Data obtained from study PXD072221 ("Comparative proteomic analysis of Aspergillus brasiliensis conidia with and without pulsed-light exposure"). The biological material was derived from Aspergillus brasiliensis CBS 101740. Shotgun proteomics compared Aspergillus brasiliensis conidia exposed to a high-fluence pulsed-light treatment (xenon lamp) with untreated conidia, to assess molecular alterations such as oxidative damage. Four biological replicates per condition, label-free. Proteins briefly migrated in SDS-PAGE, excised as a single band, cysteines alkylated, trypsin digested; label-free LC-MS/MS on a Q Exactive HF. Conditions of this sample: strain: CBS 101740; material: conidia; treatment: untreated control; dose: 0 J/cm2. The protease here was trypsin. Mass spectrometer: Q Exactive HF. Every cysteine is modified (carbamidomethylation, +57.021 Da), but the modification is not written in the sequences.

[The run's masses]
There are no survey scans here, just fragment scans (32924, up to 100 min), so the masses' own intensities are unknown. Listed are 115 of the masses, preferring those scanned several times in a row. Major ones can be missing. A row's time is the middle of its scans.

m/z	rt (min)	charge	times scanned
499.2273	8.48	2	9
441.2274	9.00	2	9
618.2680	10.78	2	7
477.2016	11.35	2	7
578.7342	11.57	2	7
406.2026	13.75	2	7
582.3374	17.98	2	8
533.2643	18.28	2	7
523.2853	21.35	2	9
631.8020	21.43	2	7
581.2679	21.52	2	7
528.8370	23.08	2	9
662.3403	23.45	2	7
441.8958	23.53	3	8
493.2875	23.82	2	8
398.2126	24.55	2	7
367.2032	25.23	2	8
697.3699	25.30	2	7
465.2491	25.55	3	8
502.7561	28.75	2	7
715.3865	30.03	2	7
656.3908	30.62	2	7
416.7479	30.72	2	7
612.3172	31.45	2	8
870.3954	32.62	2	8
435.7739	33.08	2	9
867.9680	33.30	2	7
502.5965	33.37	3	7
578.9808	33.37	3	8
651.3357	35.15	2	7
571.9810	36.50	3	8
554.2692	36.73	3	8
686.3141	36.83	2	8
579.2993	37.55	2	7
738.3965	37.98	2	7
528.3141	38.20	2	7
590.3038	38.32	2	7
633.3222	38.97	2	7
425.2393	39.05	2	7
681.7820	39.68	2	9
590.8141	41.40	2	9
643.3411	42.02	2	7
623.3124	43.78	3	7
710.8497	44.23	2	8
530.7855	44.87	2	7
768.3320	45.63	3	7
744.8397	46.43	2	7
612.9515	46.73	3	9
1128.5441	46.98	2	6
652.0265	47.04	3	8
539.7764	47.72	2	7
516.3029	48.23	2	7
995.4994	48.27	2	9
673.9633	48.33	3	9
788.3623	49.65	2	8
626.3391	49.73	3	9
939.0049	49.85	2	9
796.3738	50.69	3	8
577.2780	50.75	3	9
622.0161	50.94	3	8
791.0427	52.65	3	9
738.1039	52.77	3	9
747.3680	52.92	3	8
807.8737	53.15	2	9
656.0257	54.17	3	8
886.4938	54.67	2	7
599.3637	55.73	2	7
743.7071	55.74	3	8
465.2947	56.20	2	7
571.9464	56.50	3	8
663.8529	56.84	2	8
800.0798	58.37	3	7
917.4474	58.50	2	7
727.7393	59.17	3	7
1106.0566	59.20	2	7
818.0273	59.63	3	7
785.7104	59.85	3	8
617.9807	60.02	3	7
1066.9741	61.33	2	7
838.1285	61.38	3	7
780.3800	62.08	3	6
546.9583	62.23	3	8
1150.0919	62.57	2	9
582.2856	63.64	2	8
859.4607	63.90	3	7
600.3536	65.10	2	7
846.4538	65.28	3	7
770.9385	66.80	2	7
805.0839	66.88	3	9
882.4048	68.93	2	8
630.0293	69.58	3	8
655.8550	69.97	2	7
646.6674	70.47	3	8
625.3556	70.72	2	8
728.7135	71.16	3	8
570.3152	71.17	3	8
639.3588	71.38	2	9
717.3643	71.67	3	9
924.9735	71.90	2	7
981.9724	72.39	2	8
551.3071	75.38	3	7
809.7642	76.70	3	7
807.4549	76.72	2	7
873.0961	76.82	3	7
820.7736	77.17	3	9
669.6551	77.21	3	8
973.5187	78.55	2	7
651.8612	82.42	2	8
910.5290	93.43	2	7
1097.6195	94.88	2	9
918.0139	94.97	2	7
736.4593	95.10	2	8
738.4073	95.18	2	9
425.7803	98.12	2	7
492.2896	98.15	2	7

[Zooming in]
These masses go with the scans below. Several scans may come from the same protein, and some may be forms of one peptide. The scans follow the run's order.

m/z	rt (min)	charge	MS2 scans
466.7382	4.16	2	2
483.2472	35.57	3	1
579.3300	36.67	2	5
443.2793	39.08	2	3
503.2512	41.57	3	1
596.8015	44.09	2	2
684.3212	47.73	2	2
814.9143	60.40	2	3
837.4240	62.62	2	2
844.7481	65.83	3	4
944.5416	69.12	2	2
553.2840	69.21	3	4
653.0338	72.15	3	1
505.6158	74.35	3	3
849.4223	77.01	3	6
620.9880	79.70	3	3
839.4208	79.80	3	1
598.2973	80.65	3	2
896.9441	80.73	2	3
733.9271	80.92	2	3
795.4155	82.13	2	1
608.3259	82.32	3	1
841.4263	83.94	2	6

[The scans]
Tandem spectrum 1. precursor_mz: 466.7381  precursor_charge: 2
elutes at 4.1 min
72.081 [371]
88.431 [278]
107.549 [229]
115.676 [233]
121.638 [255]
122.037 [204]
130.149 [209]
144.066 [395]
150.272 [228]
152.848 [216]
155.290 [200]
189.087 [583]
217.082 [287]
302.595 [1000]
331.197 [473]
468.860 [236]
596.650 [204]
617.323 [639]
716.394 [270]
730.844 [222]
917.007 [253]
Annotated peaks: [(72.081, "V immonium"), (189.087, "a2"), (217.082, "b2"), (331.197, "y3"), (617.323, "y6"), (716.394, "y7")]
Interpretation: DTVANTPSK (prob. 90%)
Source protein: Nephrocystin 3-like N-terminal domain-containing protein (ASPBRDRAFT_162737, A0A1L9U5M6)

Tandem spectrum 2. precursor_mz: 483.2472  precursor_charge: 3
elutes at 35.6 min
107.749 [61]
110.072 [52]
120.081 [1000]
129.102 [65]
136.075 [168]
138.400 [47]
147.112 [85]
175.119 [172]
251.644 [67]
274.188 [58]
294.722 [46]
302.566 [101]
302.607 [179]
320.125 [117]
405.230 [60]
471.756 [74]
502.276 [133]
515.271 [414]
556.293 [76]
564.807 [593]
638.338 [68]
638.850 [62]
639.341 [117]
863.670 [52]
Annotated peaks: [(110.072, "H immonium"), (120.081, "F immonium"), (175.119, "y1"), (251.644, "y4^2+"), (274.188, "y2"), (320.125, "b3"), (405.230, "y3"), (471.756, "y7^2+"), (502.276, "y4"), (515.271, "y8^2+"), (556.293, "y9-17^2+"), (564.807, "y9^2+"), (638.338, "y10^2+"), (639.341, "y5")]
Interpretation: DGFVSFRHPMVR (prob. 99%)
Source protein: Nephrocystin 3-like N-terminal domain-containing protein (ASPBRDRAFT_162737, A0A1L9U5M6)

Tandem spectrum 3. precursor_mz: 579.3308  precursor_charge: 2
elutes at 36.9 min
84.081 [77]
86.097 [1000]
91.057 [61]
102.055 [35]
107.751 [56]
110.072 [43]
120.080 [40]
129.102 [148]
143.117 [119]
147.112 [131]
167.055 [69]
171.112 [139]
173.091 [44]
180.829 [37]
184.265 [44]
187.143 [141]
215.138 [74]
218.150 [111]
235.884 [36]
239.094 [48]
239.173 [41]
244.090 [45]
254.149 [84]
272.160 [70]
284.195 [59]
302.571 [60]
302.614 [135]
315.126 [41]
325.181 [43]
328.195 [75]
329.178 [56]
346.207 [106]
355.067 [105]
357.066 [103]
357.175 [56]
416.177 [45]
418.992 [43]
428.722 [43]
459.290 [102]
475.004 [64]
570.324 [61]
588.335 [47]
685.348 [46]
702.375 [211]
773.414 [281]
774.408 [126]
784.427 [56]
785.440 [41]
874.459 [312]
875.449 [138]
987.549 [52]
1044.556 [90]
Annotated peaks: [(84.081, "K-17 immonium"), (86.097, "L/I immonium"), (102.055, "E immonium"), (129.102, "y1-18"), (143.117, "a2"), (147.112, "y1"), (171.112, "b2"), (173.091, "internal TA"), (187.143, "internal LT-28"), (215.138, "internal LT"), (218.150, "y2"), (244.090, "internal NE"), (254.149, "internal GLT-18"), (272.160, "internal GLT"), (284.195, "b3"), (315.126, "internal ANE"), (328.195, "y3-18"), (329.178, "y3-17"), (346.207, "y3"), (357.175, "internal NEI"), (416.177, "internal TANE"), (428.722, "y8-18^2+"), (459.290, "y4"), (570.324, "b6"), (588.335, "y5"), (685.348, "y6-17"), (702.375, "y6"), (773.414, "y7"), (874.459, "y8"), (987.549, "y9"), (1044.556, "y10")]
Interpretation: LGLTANEIQAK (prob. 99%)
Source protein: Nephrocystin 3-like N-terminal domain-containing protein (ASPBRDRAFT_162737, A0A1L9U5M6)

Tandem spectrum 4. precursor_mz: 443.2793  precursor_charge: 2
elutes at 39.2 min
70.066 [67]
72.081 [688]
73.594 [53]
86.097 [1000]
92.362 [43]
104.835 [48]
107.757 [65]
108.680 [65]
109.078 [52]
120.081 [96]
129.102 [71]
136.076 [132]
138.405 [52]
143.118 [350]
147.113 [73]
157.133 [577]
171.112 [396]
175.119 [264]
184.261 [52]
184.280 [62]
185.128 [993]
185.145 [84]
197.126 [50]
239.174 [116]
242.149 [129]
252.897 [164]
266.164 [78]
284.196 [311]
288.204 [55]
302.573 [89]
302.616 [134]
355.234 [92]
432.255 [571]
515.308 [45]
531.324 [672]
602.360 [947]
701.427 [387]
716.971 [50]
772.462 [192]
Annotated peaks: [(72.081, "V immonium"), (86.097, "L/I immonium"), (143.118, "internal AV-28"), (157.133, "a2"), (171.112, "internal AV"), (175.119, "y1"), (185.128, "b2"), (242.149, "internal AVA"), (266.164, "y5^2+"), (284.196, "b3"), (288.204, "y2"), (355.234, "b4"), (432.255, "y4"), (531.324, "y5"), (602.360, "y6"), (701.427, "y7"), (772.462, "y8")]
Interpretation: LAVAVGSLR (prob. 99%)
Source protein: Nephrocystin 3-like N-terminal domain-containing protein (ASPBRDRAFT_162737, A0A1L9U5M6)

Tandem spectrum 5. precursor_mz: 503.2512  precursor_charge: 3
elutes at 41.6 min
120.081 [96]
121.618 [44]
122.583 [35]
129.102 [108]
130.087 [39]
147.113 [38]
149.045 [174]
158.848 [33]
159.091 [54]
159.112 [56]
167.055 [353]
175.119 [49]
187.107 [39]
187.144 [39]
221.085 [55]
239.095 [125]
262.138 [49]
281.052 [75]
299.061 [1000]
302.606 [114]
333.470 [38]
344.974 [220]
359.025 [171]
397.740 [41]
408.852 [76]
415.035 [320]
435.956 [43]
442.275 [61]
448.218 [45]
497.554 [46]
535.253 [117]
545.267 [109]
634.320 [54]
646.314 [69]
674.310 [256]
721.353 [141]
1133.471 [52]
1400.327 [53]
Annotated peaks: [(129.102, "y1-18"), (130.087, "y1-17"), (147.113, "y1"), (159.091, "W immonium"), (262.138, "y2"), (448.218, "y3"), (535.253, "y4"), (545.267, "b5"), (634.320, "y5"), (646.314, "a6"), (674.310, "b6"), (721.353, "y6")]
Interpretation: RSVSDEISVSWDK (prob. 99%)
Source protein: Nephrocystin 3-like N-terminal domain-containing protein (ASPBRDRAFT_162737, A0A1L9U5M6)

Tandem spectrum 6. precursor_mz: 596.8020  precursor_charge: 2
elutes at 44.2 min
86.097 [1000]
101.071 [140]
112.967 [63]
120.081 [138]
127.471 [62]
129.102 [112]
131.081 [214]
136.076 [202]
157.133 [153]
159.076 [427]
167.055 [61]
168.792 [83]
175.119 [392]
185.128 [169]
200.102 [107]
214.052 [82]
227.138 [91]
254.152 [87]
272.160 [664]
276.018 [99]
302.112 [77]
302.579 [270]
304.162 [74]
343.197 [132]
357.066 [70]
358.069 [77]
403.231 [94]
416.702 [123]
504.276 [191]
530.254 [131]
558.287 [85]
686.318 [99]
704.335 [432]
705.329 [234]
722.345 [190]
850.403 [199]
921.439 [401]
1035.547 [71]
Annotated peaks: [(86.097, "L/I immonium"), (101.071, "Q immonium"), (131.081, "a2"), (157.133, "internal AL-28"), (159.076, "b2"), (175.119, "y1"), (185.128, "internal AL"), (200.102, "internal AQ"), (254.152, "b3-18"), (272.160, "b3"), (304.162, "y2"), (343.197, "b4"), (403.231, "y3"), (416.702, "y6-18^2+"), (504.276, "y4"), (704.335, "y5-18"), (722.345, "y5"), (850.403, "y6"), (921.439, "y7")]
Interpretation: SALAQW[Dioxidation]TVER (prob. 90%)
Source protein: Nephrocystin 3-like N-terminal domain-containing protein (ASPBRDRAFT_162737, A0A1L9U5M6)

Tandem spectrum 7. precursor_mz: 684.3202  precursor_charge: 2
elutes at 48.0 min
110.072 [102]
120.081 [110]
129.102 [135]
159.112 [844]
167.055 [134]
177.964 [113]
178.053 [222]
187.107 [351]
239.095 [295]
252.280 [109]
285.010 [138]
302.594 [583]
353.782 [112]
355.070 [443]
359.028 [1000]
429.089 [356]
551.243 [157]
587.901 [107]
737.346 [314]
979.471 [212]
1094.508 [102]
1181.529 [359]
Annotated peaks: [(129.102, "y1-18"), (159.112, "a2"), (187.107, "b2"), (551.243, "y4"), (737.346, "y6"), (979.471, "y8"), (1094.508, "y9"), (1181.529, "y10")]
Interpretation: SVSDEISVSW[Oxidation]DK (prob. 40%); other (prob. 60%)
Source protein: Nephrocystin 3-like N-terminal domain-containing protein (ASPBRDRAFT_162737, A0A1L9U5M6), if the peptide is right

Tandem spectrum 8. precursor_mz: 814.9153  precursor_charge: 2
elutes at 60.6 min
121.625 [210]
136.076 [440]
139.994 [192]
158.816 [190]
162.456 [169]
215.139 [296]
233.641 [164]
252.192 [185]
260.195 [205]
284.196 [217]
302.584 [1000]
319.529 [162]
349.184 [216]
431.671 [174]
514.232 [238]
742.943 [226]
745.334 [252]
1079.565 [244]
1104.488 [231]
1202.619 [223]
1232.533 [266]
Annotated peaks: [(284.196, "b3"), (349.184, "y3"), (745.334, "y6"), (1104.488, "y9"), (1232.533, "y10")]
Interpretation: GILIQMLDHCVSSR (prob. 90%)
Source protein: Nephrocystin 3-like N-terminal domain-containing protein (ASPBRDRAFT_162737, A0A1L9U5M6)

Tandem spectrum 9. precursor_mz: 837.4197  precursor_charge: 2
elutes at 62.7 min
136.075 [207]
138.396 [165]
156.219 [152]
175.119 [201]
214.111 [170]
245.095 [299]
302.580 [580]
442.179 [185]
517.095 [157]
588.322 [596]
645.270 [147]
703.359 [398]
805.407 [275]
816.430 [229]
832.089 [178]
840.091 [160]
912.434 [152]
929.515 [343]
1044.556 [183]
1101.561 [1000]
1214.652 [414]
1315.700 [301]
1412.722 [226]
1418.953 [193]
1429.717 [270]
Annotated peaks: [(136.075, "Y immonium"), (175.119, "y1"), (245.095, "b2"), (442.179, "b4-18"), (588.322, "y4"), (703.359, "y5"), (816.430, "y6"), (929.515, "y7"), (1044.556, "y8"), (1101.561, "y9"), (1214.652, "y10"), (1315.700, "y11"), (1412.722, "y12-17"), (1429.717, "y12")]
Interpretation: M[Oxidation]PNTLGDLIDYHLR (prob. 99%)
Source protein: Nephrocystin 3-like N-terminal domain-containing protein (ASPBRDRAFT_162737, A0A1L9U5M6)

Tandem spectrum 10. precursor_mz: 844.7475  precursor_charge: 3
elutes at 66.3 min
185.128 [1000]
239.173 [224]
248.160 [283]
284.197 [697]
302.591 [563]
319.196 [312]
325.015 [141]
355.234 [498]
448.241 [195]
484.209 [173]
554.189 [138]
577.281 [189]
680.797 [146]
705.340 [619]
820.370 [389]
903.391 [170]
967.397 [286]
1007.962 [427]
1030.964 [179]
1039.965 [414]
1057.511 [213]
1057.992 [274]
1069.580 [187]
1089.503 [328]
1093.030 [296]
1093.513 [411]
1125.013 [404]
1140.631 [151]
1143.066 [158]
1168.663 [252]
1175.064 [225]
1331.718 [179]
Against scan 4, this peptide measures about 1646.68 Da heavier. Recurring here: that scan's b2, b3 and b4. Shifted by that mass, divided by the ion's charge: that scan's y5^2+ to 1089.503 (y20^2+ here).
Annotated peaks: [(185.128, "b2"), (248.160, "y2"), (284.197, "b3"), (319.196, "y3"), (355.234, "b4"), (448.241, "y4"), (484.209, "y9^2+"), (577.281, "y5"), (705.340, "y7"), (820.370, "y8"), (967.397, "y9"), (1007.962, "y19-64^2+"), (1030.964, "y19-18^2+"), (1039.965, "y19^2+"), (1069.580, "b11"), (1089.503, "y20^2+"), (1125.013, "y21^2+"), (1168.663, "b12"), (1331.718, "b13")]
Interpretation: LAVAVGSLRDSVYSFM[Oxidation]DGAEEATK (prob. 99%)
Source protein: Nephrocystin 3-like N-terminal domain-containing protein (ASPBRDRAFT_162737, A0A1L9U5M6)

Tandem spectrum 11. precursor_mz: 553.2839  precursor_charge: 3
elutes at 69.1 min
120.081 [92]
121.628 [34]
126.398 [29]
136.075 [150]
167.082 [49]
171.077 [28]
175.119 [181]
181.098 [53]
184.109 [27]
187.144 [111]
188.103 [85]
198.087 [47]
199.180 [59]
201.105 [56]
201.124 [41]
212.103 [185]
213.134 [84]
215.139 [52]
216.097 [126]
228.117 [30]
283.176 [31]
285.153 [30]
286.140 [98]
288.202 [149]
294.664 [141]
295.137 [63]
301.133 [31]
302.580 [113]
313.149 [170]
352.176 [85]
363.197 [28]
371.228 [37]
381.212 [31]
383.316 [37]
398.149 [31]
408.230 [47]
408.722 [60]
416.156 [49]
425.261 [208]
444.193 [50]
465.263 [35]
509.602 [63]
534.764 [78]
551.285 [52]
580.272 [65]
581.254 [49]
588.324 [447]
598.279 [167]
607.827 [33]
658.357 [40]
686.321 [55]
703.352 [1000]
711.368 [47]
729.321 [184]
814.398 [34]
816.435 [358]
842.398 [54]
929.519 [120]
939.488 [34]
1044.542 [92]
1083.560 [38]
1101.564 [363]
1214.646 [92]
Relative to scan 9, this peptide measures about 15.99 Da lighter. The peaks in common include that scan's y1, y4, y5, y6, y7, y8, y9 and y10.
Annotated peaks: [(136.075, "Y immonium"), (175.119, "y1"), (184.109, "internal PN-28"), (187.144, "internal TL-28"), (188.103, "internal NT-28"), (198.087, "internal NT-18"), (201.105, "a2"), (212.103, "internal PN"), (213.134, "y3^2+"), (215.139, "internal TL"), (216.097, "internal NT"), (286.140, "internal LGD"), (288.202, "y2"), (294.664, "y4^2+"), (295.137, "internal PNT-18"), (313.149, "internal PNT"), (352.176, "y5^2+"), (408.230, "y3-17"), (408.722, "y6^2+"), (416.156, "internal DYH"), (425.261, "y3"), (444.193, "b4"), (465.263, "y7^2+"), (509.602, "y13^3+"), (551.285, "y9^2+"), (588.324, "y4"), (598.279, "internal PNTLGD"), (607.827, "y10^2+"), (658.357, "y11^2+"), (686.321, "y5-17"), (703.352, "y5"), (729.321, "b7"), (816.435, "y6"), (842.398, "b8"), (929.519, "y7"), (1044.542, "y8"), (1083.560, "y9-18"), (1101.564, "y9"), (1214.646, "y10")]
Interpretation: MPNTLGDLIDYHLR (prob. 99%)
Source protein: Nephrocystin 3-like N-terminal domain-containing protein (ASPBRDRAFT_162737, A0A1L9U5M6)

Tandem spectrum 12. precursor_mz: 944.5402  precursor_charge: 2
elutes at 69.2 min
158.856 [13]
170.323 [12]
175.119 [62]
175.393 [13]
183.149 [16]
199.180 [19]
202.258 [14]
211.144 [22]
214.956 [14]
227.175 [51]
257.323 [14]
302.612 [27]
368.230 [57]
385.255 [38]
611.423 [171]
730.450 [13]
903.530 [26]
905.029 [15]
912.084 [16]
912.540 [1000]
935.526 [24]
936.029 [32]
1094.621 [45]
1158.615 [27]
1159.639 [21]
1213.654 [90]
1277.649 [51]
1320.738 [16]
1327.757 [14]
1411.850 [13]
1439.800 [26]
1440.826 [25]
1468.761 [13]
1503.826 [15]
Annotated peaks: [(175.119, "y1"), (199.180, "a2"), (227.175, "b2"), (368.230, "y3-17"), (385.255, "y3"), (611.423, "y5"), (912.540, "parent-64^2+"), (935.526, "parent-18^2+"), (936.029, "parent-17^2+"), (1094.621, "y10-64"), (1158.615, "y10"), (1213.654, "b11-64"), (1277.649, "b11"), (1503.826, "b13")]
Interpretation: LIIFSRPM[Oxidation]STDLLPIR (prob. 90%)
Source protein: Nephrocystin 3-like N-terminal domain-containing protein (ASPBRDRAFT_162737, A0A1L9U5M6)

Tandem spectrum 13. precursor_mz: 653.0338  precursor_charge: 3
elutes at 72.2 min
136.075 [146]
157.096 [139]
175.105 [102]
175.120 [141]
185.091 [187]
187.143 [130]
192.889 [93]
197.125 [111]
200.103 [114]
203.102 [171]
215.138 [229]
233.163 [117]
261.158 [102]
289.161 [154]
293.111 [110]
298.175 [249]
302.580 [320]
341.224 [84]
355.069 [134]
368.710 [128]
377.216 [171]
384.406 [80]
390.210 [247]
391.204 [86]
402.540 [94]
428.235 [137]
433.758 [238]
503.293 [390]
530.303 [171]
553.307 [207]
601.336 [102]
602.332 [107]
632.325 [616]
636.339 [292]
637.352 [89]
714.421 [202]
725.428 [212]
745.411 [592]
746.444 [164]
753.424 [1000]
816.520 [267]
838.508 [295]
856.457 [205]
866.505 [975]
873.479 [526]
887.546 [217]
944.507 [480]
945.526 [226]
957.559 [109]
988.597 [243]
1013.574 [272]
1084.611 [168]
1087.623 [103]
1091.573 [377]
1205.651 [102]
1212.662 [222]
Annotated peaks: [(175.120, "y1"), (187.143, "internal LT-28"), (200.103, "internal AQ"), (215.138, "internal LT"), (233.163, "internal LF-28"), (261.158, "internal LF"), (289.161, "y2"), (341.224, "b3"), (368.710, "b7-17^2+"), (377.216, "b7^2+"), (390.210, "y3"), (428.235, "y7-18^2+"), (433.758, "b8^2+"), (503.293, "y4"), (553.307, "b5"), (632.325, "y5"), (636.339, "b6-18"), (725.428, "a7"), (745.411, "y6"), (753.424, "b7"), (838.508, "a8"), (856.457, "y7-17"), (866.505, "b8"), (873.479, "y7"), (944.507, "y8"), (1013.574, "b9"), (1084.611, "b10"), (1091.573, "y9"), (1212.662, "b11")]
Interpretation: RALPDTVLFAQLELTNR (prob. 99%)
Source protein: Nephrocystin 3-like N-terminal domain-containing protein (ASPBRDRAFT_162737, A0A1L9U5M6)

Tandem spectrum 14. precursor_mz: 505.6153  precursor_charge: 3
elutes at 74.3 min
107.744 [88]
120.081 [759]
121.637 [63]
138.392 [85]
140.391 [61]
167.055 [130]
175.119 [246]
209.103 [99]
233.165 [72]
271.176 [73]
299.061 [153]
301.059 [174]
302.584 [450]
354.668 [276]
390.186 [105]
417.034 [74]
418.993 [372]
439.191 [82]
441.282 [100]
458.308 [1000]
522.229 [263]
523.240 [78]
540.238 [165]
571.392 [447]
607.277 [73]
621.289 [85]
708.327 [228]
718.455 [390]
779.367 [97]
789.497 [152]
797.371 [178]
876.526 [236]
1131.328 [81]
Annotated peaks: [(120.081, "F immonium"), (175.119, "y1"), (209.103, "b2"), (271.176, "y2-17"), (354.668, "b7-18^2+"), (390.186, "b8-18^2+"), (439.191, "b4"), (441.282, "y4-17"), (458.308, "y4"), (522.229, "b5-18"), (540.238, "b5"), (571.392, "y5"), (621.289, "b6-18"), (708.327, "b7-18"), (718.455, "y6"), (779.367, "b8-18"), (789.497, "y7"), (797.371, "b8"), (876.526, "y8")]
Interpretation: HAETTVSAFLGLLR (prob. 99%)
Source protein: Nephrocystin 3-like N-terminal domain-containing protein (ASPBRDRAFT_162737, A0A1L9U5M6)

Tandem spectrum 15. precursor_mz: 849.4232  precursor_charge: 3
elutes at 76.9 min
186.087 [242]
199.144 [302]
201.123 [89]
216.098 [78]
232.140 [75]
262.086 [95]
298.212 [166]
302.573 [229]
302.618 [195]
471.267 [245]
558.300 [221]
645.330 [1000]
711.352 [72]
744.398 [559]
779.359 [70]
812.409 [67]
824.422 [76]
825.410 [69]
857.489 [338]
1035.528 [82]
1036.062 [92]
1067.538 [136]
Annotated peaks: [(186.087, "b2"), (216.098, "internal NT"), (232.140, "y2"), (262.086, "internal NM[Oxidation]"), (471.267, "y5"), (558.300, "y6"), (645.330, "y7"), (744.398, "y8"), (824.422, "b9-18"), (825.410, "b9-17"), (857.489, "y9")]
Interpretation: GQLGASNTITQDLENM[Oxidation]LVSSPAAGR (prob. 90%)
Source protein: Nephrocystin 3-like N-terminal domain-containing protein (ASPBRDRAFT_162737, A0A1L9U5M6)

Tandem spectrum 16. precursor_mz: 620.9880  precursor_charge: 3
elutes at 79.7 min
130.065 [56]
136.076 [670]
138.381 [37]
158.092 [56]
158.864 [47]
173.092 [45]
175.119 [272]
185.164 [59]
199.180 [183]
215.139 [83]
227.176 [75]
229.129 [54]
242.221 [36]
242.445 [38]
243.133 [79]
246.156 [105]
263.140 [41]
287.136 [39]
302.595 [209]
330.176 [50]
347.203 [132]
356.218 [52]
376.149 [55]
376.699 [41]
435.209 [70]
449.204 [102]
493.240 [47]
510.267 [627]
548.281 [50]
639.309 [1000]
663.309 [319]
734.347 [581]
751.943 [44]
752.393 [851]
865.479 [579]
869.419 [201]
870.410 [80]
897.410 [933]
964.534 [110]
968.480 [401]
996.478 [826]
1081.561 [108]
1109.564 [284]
Annotated peaks: [(136.076, "Y immonium"), (158.092, "y1-17"), (173.092, "internal TA"), (175.119, "y1"), (199.180, "internal LL-28"), (215.139, "internal LE-28"), (227.176, "internal LL"), (229.129, "y2-17"), (243.133, "internal LE"), (246.156, "y2"), (263.140, "internal YV"), (330.176, "y3-17"), (347.203, "y3"), (356.218, "internal LLE"), (376.699, "y6^2+"), (449.204, "b7^2+"), (493.240, "y4-17"), (510.267, "y4"), (548.281, "b4"), (639.309, "y5"), (663.309, "b5"), (734.347, "b6"), (752.393, "y6"), (865.479, "y7"), (869.419, "a7"), (897.410, "b7"), (968.480, "a8"), (996.478, "b8"), (1081.561, "a9"), (1109.564, "b9")]
Interpretation: DRYLDAYVLLEYTAR (prob. 99%)
Source protein: Nephrocystin 3-like N-terminal domain-containing protein (ASPBRDRAFT_162737, A0A1L9U5M6)

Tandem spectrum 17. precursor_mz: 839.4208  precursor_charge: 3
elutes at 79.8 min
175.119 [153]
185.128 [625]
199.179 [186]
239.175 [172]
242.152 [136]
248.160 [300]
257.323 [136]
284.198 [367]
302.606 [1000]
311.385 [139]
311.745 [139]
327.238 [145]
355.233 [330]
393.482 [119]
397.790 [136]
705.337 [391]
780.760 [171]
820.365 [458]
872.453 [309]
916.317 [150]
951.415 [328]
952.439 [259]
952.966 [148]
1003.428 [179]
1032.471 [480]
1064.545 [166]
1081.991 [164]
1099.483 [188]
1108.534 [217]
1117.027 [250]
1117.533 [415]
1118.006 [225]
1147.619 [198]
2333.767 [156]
Compared with scan 10, this peptide measures about 15.98 Da lighter. The peaks in common include scan 10's b2, b3, b4, y2, y7 and y8. Moved by the same mass, divided by the ion's charge: that scan's y9 to 951.415, y21^2+ to 1117.027.
Annotated peaks: [(185.128, "b2"), (242.152, "internal AVA"), (248.160, "y2"), (284.198, "b3"), (327.238, "a4"), (355.233, "b4"), (705.337, "y7"), (820.365, "y8"), (951.415, "y9"), (1117.027, "y21^2+"), (1117.533, "y21^2+ M+1")]
Interpretation: LAVAVGSLRDSVYSFMDGAEEATK (prob. 90%)
Source protein: Nephrocystin 3-like N-terminal domain-containing protein (ASPBRDRAFT_162737, A0A1L9U5M6)

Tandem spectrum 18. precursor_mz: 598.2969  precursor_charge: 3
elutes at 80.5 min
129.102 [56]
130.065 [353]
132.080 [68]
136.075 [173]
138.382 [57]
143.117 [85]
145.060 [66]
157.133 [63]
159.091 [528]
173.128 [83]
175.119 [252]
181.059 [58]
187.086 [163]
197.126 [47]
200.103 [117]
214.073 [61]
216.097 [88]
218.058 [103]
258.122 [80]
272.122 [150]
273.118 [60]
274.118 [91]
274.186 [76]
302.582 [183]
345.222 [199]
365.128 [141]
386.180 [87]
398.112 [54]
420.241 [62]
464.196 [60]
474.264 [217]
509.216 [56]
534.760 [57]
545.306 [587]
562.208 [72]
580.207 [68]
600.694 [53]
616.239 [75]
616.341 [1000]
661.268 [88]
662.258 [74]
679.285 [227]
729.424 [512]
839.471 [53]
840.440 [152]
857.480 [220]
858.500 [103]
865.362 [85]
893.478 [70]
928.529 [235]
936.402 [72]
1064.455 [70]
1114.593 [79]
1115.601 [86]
Annotated peaks: [(159.091, "W immonium"), (175.119, "y1"), (200.103, "internal AQ"), (216.097, "b2"), (218.058, "internal GC"), (258.122, "internal WA"), (272.122, "internal AAE"), (273.118, "b3"), (274.186, "y2"), (345.222, "y3"), (365.128, "internal GCF"), (386.180, "internal WAQ"), (420.241, "y8-18^2+"), (464.196, "internal GCFV"), (474.264, "y4"), (545.306, "y5"), (562.208, "b5-18"), (580.207, "b5"), (616.341, "y6"), (661.268, "b6-18"), (662.258, "b6-17"), (679.285, "b6"), (729.424, "y7"), (839.471, "y8-18"), (857.480, "y8"), (865.362, "b7"), (928.529, "y9"), (936.402, "b8"), (1064.455, "b9"), (1114.593, "y10"), (1115.601, "y10 M+1")]
Interpretation: SQGCFVWAQLAAEAVR (prob. 99%)
Source protein: Nephrocystin 3-like N-terminal domain-containing protein (ASPBRDRAFT_162737, A0A1L9U5M6)

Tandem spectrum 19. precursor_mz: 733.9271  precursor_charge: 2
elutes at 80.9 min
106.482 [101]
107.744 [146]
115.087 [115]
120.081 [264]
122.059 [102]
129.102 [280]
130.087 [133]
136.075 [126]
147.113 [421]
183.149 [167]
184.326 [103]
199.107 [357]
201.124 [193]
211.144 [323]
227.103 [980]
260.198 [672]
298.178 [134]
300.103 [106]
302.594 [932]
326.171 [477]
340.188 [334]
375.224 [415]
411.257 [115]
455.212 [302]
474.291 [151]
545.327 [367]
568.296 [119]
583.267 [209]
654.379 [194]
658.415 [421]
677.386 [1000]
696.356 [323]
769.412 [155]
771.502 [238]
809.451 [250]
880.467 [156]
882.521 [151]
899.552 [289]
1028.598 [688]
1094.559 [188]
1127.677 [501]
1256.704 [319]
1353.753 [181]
Annotated peaks: [(129.102, "y1-18"), (130.087, "y1-17"), (147.113, "y1"), (183.149, "a2"), (199.107, "internal PE-28"), (211.144, "b2"), (227.103, "internal PE"), (260.198, "y2"), (326.171, "internal PEV"), (340.188, "b3"), (375.224, "y3"), (455.212, "internal PEVE"), (474.291, "y4"), (545.327, "y5"), (568.296, "b5"), (658.415, "y6"), (677.386, "y12^2+"), (696.356, "b6"), (771.502, "y7"), (809.451, "b7"), (882.521, "y8-17"), (899.552, "y8"), (1028.598, "y9"), (1127.677, "y10"), (1256.704, "y11"), (1353.753, "y12")]
Interpretation: IPEVEQLLAVDLK (prob. 99%)
Source protein: Nephrocystin 3-like N-terminal domain-containing protein (ASPBRDRAFT_162737, A0A1L9U5M6)

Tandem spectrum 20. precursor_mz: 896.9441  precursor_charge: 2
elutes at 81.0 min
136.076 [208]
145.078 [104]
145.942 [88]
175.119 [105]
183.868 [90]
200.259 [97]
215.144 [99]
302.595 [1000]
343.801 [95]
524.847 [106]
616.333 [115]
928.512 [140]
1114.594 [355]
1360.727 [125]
Same neutral mass as scan 18, in a different charge state and at about the same time. Recurring here: that scan's y1, y6, y9 and y10.
Annotated peaks: [(175.119, "y1"), (616.333, "y6"), (928.512, "y9"), (1114.594, "y10"), (1360.727, "y12")]
Interpretation: SQGCFVWAQLAAEAVR (prob. 90%)
Source protein: Nephrocystin 3-like N-terminal domain-containing protein (ASPBRDRAFT_162737, A0A1L9U5M6)

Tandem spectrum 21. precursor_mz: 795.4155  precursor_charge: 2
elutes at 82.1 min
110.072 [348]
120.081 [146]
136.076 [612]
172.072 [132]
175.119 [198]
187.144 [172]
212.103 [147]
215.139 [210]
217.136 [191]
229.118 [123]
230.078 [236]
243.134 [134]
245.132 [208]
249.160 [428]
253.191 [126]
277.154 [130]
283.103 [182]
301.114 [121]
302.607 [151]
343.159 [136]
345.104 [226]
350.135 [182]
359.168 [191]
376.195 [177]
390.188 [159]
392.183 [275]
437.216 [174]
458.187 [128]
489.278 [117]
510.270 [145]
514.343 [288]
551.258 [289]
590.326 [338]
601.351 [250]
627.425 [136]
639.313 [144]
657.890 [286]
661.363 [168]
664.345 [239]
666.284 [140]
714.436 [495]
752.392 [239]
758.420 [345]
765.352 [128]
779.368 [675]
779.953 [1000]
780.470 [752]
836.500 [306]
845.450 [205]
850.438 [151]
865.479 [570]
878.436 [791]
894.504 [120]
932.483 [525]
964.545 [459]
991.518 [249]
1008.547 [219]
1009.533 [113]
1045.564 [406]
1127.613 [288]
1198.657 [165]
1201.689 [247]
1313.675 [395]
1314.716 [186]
Relative to scan 16, the neutral mass is about 271.13 Da lighter. The peaks in common include that scan's y1, y4, y5, y6 and y7. Moved by the same mass: that scan's b4 to 277.154 (b2 here), b5 to 392.183 (b3 here).
Annotated peaks: [(136.076, "Y immonium"), (175.119, "y1"), (249.160, "a2"), (277.154, "b2"), (350.135, "internal DAY"), (392.183, "b3"), (510.270, "y4"), (639.313, "y5"), (752.392, "y6"), (865.479, "y7"), (964.545, "y8"), (1127.613, "y9"), (1198.657, "y10"), (1313.675, "y11")]
Interpretation: YLDAYVLLEYTAR (prob. 99%)
Source protein: Nephrocystin 3-like N-terminal domain-containing protein (ASPBRDRAFT_162737, A0A1L9U5M6)

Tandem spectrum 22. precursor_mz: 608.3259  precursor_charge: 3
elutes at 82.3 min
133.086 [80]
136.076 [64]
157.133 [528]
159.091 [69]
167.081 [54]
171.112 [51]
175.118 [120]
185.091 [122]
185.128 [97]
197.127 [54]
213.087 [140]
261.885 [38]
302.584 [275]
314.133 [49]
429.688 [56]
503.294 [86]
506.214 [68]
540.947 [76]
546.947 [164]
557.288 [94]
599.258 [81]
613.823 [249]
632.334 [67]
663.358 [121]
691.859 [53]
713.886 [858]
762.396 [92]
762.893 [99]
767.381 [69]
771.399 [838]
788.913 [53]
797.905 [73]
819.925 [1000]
Annotated peaks: [(157.133, "a2"), (175.118, "y1"), (185.091, "internal PD-28"), (185.128, "b2"), (213.087, "internal PD"), (314.133, "internal PDT"), (503.294, "y4"), (557.288, "y9^2+"), (613.823, "y10^2+"), (663.358, "y11^2+"), (713.886, "y12^2+"), (762.396, "y13-18^2+"), (762.893, "y13-17^2+"), (771.399, "y13^2+"), (819.925, "y14^2+")]
Interpretation: ALPDTVLFAQLELTNR with a sodium ion in place of a proton (+21.982 Da) (unlocalised) (prob. 90%)
Source protein: Nephrocystin 3-like N-terminal domain-containing protein (ASPBRDRAFT_162737, A0A1L9U5M6)

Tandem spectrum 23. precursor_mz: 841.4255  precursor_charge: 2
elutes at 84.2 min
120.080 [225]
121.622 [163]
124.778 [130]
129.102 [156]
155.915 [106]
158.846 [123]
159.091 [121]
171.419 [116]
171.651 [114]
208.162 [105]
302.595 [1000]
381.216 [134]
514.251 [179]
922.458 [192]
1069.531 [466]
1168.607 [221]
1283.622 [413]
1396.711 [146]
Annotated peaks: [(120.080, "F immonium"), (381.216, "b4-18"), (514.251, "b5"), (922.458, "y8"), (1069.531, "y9"), (1168.607, "y10"), (1283.622, "y11"), (1396.711, "y12")]
Interpretation: SPTLDVFFDTIAAER (prob. 90%)
Source protein: Nephrocystin 3-like N-terminal domain-containing protein (ASPBRDRAFT_162737, A0A1L9U5M6)

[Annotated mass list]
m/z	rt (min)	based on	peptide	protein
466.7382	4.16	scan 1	DTVANTPSK	Nephrocystin 3-like N-terminal domain-containing protein (A0A1L9U5M6)
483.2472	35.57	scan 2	DGFVSFRHPMVR	Nephrocystin 3-like N-terminal domain-containing protein (A0A1L9U5M6)
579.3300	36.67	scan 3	LGLTANEIQAK	Nephrocystin 3-like N-terminal domain-containing protein (A0A1L9U5M6)
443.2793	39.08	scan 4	LAVAVGSLR	Nephrocystin 3-like N-terminal domain-containing protein (A0A1L9U5M6)
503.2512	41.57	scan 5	RSVSDEISVSWDK	Nephrocystin 3-like N-terminal domain-containing protein (A0A1L9U5M6)
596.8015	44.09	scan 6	SALAQW[Dioxidation]TVER	Nephrocystin 3-like N-terminal domain-containing protein (A0A1L9U5M6)
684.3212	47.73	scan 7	SVSDEISVSW[Oxidation]DK (only a guess)	Nephrocystin 3-like N-terminal domain-containing protein (A0A1L9U5M6), if the peptide is right
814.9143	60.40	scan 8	GILIQMLDHCVSSR	Nephrocystin 3-like N-terminal domain-containing protein (A0A1L9U5M6)
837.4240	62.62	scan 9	M[Oxidation]PNTLGDLIDYHLR	Nephrocystin 3-like N-terminal domain-containing protein (A0A1L9U5M6)
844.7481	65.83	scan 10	LAVAVGSLRDSVYSFM[Oxidation]DGAEEATK	Nephrocystin 3-like N-terminal domain-containing protein (A0A1L9U5M6)
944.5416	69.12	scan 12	LIIFSRPM[Oxidation]STDLLPIR	Nephrocystin 3-like N-terminal domain-containing protein (A0A1L9U5M6)
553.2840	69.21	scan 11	MPNTLGDLIDYHLR	Nephrocystin 3-like N-terminal domain-containing protein (A0A1L9U5M6)
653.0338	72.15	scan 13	RALPDTVLFAQLELTNR	Nephrocystin 3-like N-terminal domain-containing protein (A0A1L9U5M6)
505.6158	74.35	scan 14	HAETTVSAFLGLLR	Nephrocystin 3-like N-terminal domain-containing protein (A0A1L9U5M6)
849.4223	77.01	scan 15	GQLGASNTITQDLENM[Oxidation]LVSSPAAGR	Nephrocystin 3-like N-terminal domain-containing protein (A0A1L9U5M6)
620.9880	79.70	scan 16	DRYLDAYVLLEYTAR	Nephrocystin 3-like N-terminal domain-containing protein (A0A1L9U5M6)
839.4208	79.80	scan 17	LAVAVGSLRDSVYSFMDGAEEATK	Nephrocystin 3-like N-terminal domain-containing protein (A0A1L9U5M6)
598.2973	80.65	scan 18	SQGCFVWAQLAAEAVR	Nephrocystin 3-like N-terminal domain-containing protein (A0A1L9U5M6)
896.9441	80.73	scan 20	SQGCFVWAQLAAEAVR	Nephrocystin 3-like N-terminal domain-containing protein (A0A1L9U5M6)
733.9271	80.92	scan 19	IPEVEQLLAVDLK	Nephrocystin 3-like N-terminal domain-containing protein (A0A1L9U5M6)
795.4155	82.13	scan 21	YLDAYVLLEYTAR	Nephrocystin 3-like N-terminal domain-containing protein (A0A1L9U5M6)
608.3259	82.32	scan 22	ALPDTVLFAQLELTNR and a sodium ion in place of a proton (+21.982 Da), position not fixed by the fragments	Nephrocystin 3-like N-terminal domain-containing protein (A0A1L9U5M6)
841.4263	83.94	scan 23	SPTLDVFFDTIAAER	Nephrocystin 3-like N-terminal domain-containing protein (A0A1L9U5M6)

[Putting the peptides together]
- Scans 1, 2, 3, 4, 5, 6, 8, 9, 10, 11, 12, 13, 14, 15, 16, 17, 18, 19, 20, 21, 22 and 23: 19 peptides of Nephrocystin 3-like N-terminal domain-containing protein (ASPBRDRAFT_162737, A0A1L9U5M6). These scans cover residues 37-62, 83-106, 289-298, 331-344, 400-438, 490-505, 520-533, 558-570, 597-608, 642-654, 661-675, 701-717 and 780-804 of its 2001 residues. Scan 7 may belong here too.